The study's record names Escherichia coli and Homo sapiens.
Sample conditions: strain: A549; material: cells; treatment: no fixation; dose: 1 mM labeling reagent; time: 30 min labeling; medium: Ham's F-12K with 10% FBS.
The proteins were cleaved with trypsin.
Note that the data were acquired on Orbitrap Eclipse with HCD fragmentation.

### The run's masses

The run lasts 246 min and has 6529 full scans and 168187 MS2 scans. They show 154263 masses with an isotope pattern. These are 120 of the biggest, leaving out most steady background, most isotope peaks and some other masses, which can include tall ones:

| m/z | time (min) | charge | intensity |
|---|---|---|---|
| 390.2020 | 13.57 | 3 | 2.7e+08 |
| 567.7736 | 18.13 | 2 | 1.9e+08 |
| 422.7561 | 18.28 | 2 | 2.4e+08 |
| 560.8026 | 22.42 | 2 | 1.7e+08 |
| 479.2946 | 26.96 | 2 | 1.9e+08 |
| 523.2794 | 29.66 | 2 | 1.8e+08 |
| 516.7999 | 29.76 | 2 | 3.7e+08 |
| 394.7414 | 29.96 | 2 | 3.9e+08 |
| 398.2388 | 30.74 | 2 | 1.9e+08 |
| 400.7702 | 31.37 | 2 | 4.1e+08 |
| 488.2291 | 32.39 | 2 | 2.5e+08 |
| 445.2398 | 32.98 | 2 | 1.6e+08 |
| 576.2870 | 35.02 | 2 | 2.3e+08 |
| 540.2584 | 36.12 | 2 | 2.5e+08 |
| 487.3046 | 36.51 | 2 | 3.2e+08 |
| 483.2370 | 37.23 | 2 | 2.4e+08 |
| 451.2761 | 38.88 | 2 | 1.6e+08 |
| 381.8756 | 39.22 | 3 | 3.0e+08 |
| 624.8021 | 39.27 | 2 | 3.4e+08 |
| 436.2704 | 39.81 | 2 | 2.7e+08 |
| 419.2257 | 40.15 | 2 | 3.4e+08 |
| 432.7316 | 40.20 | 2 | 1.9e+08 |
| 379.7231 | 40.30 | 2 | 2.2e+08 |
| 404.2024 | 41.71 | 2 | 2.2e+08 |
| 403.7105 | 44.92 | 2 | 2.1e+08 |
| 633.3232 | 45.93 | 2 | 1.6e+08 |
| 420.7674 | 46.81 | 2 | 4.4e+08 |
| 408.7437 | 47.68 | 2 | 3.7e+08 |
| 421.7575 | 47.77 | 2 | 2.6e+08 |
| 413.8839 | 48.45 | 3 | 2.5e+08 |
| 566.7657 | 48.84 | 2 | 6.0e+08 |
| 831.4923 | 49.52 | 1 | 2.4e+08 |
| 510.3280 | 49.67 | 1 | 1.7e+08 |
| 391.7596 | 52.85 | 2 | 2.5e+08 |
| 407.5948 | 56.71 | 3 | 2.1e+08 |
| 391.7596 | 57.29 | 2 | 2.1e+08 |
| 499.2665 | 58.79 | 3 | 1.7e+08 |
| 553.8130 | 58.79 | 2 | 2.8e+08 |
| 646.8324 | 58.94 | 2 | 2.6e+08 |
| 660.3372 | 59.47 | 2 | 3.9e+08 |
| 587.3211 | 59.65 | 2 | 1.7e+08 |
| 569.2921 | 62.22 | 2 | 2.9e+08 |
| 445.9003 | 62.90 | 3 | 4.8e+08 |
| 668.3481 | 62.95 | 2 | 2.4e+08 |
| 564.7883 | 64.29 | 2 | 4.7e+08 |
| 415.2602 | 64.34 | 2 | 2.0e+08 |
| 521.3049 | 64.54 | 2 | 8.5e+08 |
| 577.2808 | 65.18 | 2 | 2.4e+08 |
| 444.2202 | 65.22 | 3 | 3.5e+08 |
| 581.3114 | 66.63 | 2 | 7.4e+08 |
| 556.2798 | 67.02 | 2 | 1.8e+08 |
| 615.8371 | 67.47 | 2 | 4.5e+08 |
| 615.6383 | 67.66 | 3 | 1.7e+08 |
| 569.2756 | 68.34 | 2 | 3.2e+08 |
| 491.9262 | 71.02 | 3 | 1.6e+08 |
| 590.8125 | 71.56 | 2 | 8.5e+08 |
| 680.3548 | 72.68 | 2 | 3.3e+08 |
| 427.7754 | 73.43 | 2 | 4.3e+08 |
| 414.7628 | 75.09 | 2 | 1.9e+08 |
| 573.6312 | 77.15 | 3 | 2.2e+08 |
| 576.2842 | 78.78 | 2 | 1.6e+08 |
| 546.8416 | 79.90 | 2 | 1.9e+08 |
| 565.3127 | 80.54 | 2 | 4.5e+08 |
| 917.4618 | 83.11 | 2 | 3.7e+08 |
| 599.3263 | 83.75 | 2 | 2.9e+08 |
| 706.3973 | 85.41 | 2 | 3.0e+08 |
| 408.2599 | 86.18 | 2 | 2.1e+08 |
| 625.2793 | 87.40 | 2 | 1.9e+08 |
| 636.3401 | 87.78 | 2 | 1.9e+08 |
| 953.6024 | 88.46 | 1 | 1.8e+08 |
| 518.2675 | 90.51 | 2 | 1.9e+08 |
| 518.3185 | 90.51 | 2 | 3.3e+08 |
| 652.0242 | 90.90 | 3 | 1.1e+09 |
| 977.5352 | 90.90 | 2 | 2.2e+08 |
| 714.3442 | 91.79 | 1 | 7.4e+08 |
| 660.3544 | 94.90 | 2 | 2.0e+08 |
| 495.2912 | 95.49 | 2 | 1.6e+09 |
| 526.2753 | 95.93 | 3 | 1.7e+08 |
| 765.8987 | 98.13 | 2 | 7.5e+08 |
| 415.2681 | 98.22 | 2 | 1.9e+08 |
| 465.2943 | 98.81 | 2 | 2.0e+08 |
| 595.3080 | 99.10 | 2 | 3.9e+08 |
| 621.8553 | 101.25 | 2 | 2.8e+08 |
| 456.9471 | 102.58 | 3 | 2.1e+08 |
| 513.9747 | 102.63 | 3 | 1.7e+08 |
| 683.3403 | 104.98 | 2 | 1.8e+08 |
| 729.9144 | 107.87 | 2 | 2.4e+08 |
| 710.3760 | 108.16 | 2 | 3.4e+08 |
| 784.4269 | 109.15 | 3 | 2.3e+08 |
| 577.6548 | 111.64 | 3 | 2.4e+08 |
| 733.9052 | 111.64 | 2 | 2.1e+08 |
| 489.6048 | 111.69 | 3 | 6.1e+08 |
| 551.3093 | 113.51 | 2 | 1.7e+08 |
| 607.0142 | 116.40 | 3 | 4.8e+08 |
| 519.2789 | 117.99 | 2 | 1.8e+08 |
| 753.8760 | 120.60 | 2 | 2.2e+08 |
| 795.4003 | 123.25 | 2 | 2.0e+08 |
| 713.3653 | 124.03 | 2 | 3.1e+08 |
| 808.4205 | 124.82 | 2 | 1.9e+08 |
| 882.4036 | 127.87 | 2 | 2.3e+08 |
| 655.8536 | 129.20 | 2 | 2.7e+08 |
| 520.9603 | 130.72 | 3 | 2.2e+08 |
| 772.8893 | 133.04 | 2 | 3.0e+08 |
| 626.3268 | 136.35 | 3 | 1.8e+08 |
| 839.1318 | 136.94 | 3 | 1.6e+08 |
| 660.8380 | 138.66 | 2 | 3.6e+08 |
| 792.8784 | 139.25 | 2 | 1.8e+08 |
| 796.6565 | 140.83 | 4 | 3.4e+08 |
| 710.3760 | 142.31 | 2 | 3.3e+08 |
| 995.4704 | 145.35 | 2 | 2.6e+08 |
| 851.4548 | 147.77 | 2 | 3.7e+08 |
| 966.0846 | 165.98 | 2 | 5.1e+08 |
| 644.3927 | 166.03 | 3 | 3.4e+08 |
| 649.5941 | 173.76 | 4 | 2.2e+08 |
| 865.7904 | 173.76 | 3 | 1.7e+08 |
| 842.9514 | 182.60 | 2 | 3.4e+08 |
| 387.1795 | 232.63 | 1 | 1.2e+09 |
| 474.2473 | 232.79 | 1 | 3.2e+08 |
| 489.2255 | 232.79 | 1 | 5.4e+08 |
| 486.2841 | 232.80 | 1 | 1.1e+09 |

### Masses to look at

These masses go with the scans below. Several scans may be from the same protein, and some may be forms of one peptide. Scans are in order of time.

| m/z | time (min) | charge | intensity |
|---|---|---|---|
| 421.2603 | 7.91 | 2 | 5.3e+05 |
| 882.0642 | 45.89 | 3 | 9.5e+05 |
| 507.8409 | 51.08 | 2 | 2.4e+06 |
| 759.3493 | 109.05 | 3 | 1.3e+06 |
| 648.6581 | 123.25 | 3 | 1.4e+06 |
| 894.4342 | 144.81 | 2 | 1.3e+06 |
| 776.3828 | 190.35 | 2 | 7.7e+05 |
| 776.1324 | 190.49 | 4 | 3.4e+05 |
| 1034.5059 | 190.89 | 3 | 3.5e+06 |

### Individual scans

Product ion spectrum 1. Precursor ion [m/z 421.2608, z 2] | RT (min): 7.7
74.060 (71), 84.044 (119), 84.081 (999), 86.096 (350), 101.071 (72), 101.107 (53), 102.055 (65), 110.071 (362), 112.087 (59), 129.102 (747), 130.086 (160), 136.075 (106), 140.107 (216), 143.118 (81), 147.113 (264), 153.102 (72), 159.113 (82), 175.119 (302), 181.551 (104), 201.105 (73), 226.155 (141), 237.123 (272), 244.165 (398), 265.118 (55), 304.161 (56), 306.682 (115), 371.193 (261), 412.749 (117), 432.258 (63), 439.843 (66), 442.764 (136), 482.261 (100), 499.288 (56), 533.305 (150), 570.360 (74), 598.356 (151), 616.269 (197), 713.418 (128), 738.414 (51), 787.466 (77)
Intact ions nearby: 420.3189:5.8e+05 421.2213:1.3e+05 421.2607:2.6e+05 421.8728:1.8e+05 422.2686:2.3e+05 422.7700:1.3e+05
Best match: KGEK(prop)VPK
Confidence in the match: 80%
Not ruled out: K(prop)GEKVPK [10%]
These differ only in where the modification sits.
Fragment annotation under the best match:
84.044 Imm-E-H2O
84.081 Imm-K-NH3
101.107 a1
102.055 Imm-E
129.102 y1-H2O
130.086 y1-NH3
147.113 y1
226.155 y2-H2O
244.165 y2
371.193 internal GEK(prop)
412.749 parent-NH3^2+
482.261 b4-NH3
499.288 b4
570.360 a5
598.356 b5
713.418 y6

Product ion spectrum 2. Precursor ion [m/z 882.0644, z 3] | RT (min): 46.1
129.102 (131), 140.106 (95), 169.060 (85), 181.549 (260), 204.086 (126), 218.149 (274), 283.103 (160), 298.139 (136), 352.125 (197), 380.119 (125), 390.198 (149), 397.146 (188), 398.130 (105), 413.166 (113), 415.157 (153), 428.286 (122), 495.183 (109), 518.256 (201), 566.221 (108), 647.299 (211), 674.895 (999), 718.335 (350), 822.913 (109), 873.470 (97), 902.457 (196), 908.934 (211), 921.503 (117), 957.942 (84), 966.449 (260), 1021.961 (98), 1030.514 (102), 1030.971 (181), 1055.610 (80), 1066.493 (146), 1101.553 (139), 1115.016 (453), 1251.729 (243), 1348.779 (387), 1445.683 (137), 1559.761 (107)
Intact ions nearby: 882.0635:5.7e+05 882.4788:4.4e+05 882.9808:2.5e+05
Best match: EGNNPAEN(deam)GDAKTDQAQK(prop)AEGAGDAK with an M+1 precursor
Confidence in the match: 40%
Not ruled out: none
Fragment annotation:
129.102 y1-H2O
169.060 b2-H2O
218.149 y2
283.103 b3-H2O
298.139 internal PAE
390.198 y4
397.146 b4-H2O
398.130 b4-NH3
413.166 internal PAEN(deam)
415.157 b4
495.183 b5-NH3
518.256 y6
566.221 b6-NH3
647.299 y7
718.335 y8
822.913 y16^2+
902.457 y9
908.934 y18^2+
957.942 y19-NH3^2+
966.449 y19^2+
1021.961 y20-H2O^2+
1030.514 y10
1030.971 y20^2+
1066.493 y21^2+
1101.553 y11
1115.016 y22^2+
1445.683 y14

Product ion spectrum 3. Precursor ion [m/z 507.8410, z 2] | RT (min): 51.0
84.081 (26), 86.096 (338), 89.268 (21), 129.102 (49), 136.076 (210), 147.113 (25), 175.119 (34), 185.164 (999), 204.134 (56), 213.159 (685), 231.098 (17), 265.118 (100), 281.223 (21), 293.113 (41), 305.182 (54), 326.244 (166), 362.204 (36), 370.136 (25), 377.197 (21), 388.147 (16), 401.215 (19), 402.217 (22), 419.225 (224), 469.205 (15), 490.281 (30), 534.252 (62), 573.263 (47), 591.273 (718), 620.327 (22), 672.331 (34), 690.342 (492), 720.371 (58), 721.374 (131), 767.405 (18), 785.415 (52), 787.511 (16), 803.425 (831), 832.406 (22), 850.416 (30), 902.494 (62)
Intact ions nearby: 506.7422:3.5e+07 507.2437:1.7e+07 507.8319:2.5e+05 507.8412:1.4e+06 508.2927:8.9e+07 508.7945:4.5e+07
Best match: no reliable match

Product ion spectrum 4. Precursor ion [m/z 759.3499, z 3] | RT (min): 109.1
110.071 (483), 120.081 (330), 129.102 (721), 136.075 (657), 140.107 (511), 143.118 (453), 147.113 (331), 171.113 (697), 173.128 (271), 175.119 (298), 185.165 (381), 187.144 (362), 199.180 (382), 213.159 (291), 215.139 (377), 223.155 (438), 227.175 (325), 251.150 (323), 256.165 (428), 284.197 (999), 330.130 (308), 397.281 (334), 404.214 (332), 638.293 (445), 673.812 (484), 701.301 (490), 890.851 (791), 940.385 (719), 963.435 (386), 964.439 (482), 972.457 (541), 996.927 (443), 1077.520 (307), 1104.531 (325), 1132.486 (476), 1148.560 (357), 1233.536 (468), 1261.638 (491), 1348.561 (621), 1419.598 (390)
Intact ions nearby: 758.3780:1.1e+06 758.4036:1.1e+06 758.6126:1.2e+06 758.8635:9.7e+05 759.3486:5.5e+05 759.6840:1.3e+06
Best match: VAILVDDMADTC(cam)GTIC(cam)HAADK
Confidence in the match: 99%
Not ruled out: none
Fragment annotation:
110.071 Imm-H
129.102 y1-H2O
143.118 a2
147.113 y1
171.113 b2
185.165 internal LV-CO
187.144 internal TI-CO
199.180 internal IL-CO
213.159 internal LV
215.139 internal TI
227.175 internal IL
284.197 b3
330.130 internal VDD
397.281 b4
404.214 y4
701.301 y6
890.851 y16^2+
940.385 y17^2+
963.435 b18-H2O^2+
972.457 y9
996.927 y18^2+
1132.486 y10
1233.536 y11
1348.561 y12
1419.598 y13

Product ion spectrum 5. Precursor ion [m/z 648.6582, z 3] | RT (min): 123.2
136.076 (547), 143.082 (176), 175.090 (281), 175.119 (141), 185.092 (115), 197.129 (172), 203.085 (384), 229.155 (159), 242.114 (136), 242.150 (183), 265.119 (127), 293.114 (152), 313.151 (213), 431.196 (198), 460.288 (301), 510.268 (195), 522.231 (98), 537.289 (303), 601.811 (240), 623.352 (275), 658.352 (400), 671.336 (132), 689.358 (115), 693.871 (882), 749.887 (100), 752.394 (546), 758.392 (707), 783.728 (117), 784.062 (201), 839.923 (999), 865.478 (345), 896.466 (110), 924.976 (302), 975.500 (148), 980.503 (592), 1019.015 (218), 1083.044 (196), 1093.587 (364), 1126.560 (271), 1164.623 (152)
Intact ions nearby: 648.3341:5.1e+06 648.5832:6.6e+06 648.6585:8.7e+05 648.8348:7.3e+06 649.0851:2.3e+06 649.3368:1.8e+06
Best match: RTHN(deam)GESVSYLFSHVPL
Confidence in the match: 35%
Not ruled out: none
Fragment annotation:
136.076 Imm-Y
229.155 y2
689.358 y12^2+

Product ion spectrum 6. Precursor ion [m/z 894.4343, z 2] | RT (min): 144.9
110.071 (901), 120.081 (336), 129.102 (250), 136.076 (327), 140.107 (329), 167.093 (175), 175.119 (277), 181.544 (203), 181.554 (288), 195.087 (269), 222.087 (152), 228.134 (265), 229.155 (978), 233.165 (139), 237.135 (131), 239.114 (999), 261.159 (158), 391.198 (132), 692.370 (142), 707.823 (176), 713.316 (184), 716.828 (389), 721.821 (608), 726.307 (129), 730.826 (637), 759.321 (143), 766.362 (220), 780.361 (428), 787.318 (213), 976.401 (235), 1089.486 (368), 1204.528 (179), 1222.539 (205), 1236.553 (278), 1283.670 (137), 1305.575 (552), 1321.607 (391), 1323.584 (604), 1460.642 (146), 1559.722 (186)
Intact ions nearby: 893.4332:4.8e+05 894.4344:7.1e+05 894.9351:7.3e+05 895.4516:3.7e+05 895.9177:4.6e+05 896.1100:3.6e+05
Best match: THN(deam)GESVSYLFSHVPL
Confidence in the match: 90%
Not ruled out: none
Fragment annotation:
110.071 Imm-H
120.081 Imm-F
136.076 Imm-Y
229.155 y2
233.165 internal LF-CO
237.135 internal HV
239.114 b2
261.159 internal LF
721.821 b13-H2O^2+
726.307 b7
730.826 b13^2+
780.361 b14^2+
976.401 b9
1089.486 b10
1236.553 b11
1305.575 b12-H2O
1323.584 b12
1460.642 b13
1559.722 b14

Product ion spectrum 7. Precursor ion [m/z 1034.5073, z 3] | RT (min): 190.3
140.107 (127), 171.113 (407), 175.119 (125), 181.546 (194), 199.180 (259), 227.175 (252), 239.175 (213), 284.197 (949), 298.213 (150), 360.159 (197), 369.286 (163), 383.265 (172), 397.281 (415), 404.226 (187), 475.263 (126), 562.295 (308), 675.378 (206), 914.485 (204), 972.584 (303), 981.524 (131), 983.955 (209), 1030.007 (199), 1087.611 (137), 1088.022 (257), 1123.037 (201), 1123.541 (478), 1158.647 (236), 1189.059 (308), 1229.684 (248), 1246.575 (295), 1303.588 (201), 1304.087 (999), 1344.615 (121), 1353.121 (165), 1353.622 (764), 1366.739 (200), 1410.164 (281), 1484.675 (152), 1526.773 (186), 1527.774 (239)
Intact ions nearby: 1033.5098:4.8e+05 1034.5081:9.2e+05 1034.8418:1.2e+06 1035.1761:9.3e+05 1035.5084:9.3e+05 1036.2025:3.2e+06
Relative to scan 4, the neutral mass is about 825.47 Da heavier. The peaks in common include scan 4's b2, b3 and b4. Shifted by that mass, divided by the ion's charge: that scan's y1 to 972.584 (y9 here), y4 to 1229.684 (y12 here), y6 to 1526.773 (y14 here), y16^2+ to 1303.588 (y24^2+ here), y17^2+ to 1353.121 (y25^2+ here).
Best match: VAILVDDMADTC(cam)GTIC(cam)HAADK(prop)LLSAGATR
Confidence in the match: 85%
Not ruled out: none
Fragment annotation:
171.113 b2
175.119 y1
199.180 internal IL-CO
227.175 internal IL
284.197 b3
298.213 internal K(prop)L
369.286 a4
397.281 b4
404.226 y4
475.263 y5
562.295 y6
675.378 y7
972.584 y9
1030.007 y19^2+
1087.611 y10
1123.037 y21^2+
1123.541 y21^2+ 13C
1158.647 y11
1229.684 y12
1303.588 y24^2+
1344.615 y25-NH3^2+
1353.121 y25^2+
1366.739 y13
1526.773 y14
1527.774 y14 13C

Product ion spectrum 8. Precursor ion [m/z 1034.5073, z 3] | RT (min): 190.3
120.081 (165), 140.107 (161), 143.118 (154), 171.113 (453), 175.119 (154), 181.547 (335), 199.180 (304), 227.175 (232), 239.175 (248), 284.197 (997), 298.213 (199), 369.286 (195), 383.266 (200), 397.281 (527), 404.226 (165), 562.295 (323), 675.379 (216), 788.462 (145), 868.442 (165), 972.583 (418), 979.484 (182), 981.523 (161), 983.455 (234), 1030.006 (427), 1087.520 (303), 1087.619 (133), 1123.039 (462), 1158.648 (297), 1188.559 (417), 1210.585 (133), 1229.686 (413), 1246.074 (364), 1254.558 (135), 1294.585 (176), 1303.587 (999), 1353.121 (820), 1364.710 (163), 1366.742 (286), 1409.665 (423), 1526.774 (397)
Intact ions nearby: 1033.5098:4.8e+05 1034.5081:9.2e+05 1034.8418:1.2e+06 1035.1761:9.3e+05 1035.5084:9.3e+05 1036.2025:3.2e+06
The same precursor as scan 7 and at about the same time. Shared peaks include that scan's y11, y12, y13, y14, y19^2+, y21^2+, y24^2+ and y25^2+.
Best match: VAILVDDMADTC(cam)GTIC(cam)HAADK(prop)LLSAGATR
Confidence in the match: 90%
Not ruled out: none
Fragment annotation:
143.118 a2
171.113 b2
175.119 y1
199.180 internal IL-CO
227.175 internal IL
284.197 b3
298.213 internal K(prop)L
369.286 a4
397.281 b4
404.226 y4
562.295 y6
675.379 y7
788.462 y8
972.583 y9
979.484 y18^2+
1030.006 y19^2+
1087.520 y20^2+
1087.619 y10
1123.039 y21^2+
1158.648 y11
1188.559 y22^2+
1229.686 y12
1246.074 y23^2+
1294.585 y24-H2O^2+
1303.587 y24^2+
1353.121 y25^2+
1366.742 y13
1409.665 y26^2+
1526.774 y14

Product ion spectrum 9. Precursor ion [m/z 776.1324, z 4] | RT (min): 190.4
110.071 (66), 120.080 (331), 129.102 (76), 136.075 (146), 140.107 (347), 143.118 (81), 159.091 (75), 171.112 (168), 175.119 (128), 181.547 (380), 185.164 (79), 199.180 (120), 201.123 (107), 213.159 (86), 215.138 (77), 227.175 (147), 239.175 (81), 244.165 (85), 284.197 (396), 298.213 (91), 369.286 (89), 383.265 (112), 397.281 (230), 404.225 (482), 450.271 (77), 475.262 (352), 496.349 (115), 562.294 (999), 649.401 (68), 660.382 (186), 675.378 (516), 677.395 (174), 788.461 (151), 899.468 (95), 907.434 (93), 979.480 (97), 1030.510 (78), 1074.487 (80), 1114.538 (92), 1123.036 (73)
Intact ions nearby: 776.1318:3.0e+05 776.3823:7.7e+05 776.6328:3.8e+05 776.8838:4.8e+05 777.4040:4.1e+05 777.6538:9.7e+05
Best match: VAILVDDMADTC(cam)GTIC(cam)HAADK(prop)LLSAGATR
Confidence in the match: 40%
Not ruled out: none
Fragment annotation:
110.071 Imm-H
143.118 a2
171.112 b2
175.119 y1
185.164 internal LV-CO
199.180 internal IL-CO
201.123 internal LS
213.159 internal LV
215.138 internal TI
227.175 internal IL
284.197 b3
298.213 internal K(prop)L
369.286 a4
397.281 b4
404.225 y4
475.262 y5
496.349 b5
562.294 y6
675.378 y7
788.461 y8
899.468 y17^2+
979.480 y18^2+
1123.036 y21^2+

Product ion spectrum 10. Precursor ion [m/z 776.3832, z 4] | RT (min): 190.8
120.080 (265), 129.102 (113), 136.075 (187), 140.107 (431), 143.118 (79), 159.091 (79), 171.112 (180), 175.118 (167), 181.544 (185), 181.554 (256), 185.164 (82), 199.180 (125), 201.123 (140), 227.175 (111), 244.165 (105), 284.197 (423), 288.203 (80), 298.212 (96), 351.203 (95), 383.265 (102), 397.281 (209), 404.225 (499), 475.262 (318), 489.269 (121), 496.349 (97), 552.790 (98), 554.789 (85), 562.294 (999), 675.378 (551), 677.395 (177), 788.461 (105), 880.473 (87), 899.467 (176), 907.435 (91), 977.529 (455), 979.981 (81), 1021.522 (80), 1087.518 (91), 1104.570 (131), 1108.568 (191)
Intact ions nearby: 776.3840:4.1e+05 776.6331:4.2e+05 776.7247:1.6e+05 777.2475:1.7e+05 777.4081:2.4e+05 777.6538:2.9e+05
Best match: VAILVDDMADTC(cam)GTIC(cam)HAADK(prop)LLSAGATR with an M+1 precursor
Confidence in the match: 40%
Not ruled out: none
Fragment annotation:
143.118 a2
171.112 b2
175.118 y1
199.180 internal IL-CO
201.123 internal LS
227.175 internal IL
284.197 b3
298.212 internal K(prop)L
397.281 b4
404.225 y4
475.262 y5
496.349 b5
562.294 y6
675.378 y7
788.461 y8
899.467 y17^2+
1087.518 y20^2+

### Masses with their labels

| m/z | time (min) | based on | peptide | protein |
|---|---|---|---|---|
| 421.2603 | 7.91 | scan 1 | KGEK(prop)VPK (site uncertain) | HMGN2 |
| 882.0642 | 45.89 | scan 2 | EGNNPAEN(deam)GDAKTDQAQK(prop)AEGAGDAK with an M+1 precursor (only a guess) | HMGN2, if the peptide is right |
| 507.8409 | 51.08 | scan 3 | unassigned | - |
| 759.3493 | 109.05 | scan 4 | VAILVDDMADTC(cam)GTIC(cam)HAADK | PRPS1 (or a close relative) |
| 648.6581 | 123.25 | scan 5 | RTHN(deam)GESVSYLFSHVPL (only a guess) | PRPS1 (or a close relative), if the peptide is right |
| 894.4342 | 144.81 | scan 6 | THN(deam)GESVSYLFSHVPL | PRPS1 (or a close relative) |
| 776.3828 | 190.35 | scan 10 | VAILVDDMADTC(cam)GTIC(cam)HAADK(prop)LLSAGATR with an M+1 precursor (only a guess) | PRPS1, if the peptide is right |
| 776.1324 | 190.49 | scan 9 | VAILVDDMADTC(cam)GTIC(cam)HAADK(prop)LLSAGATR (only a guess) | PRPS1, if the peptide is right |
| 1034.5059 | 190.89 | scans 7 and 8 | VAILVDDMADTC(cam)GTIC(cam)HAADK(prop)LLSAGATR | PRPS1 |

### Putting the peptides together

- Scans 4, 6, 7 and 8: 3 peptides of Ribose-phosphate pyrophosphokinase 1 (PRPS1, P60891). These scans cover residues 215-243 and 303-318 of its 318 residues. 2 of the peptides could also come from a close relative. Scans 5, 9 and 10 may belong here too.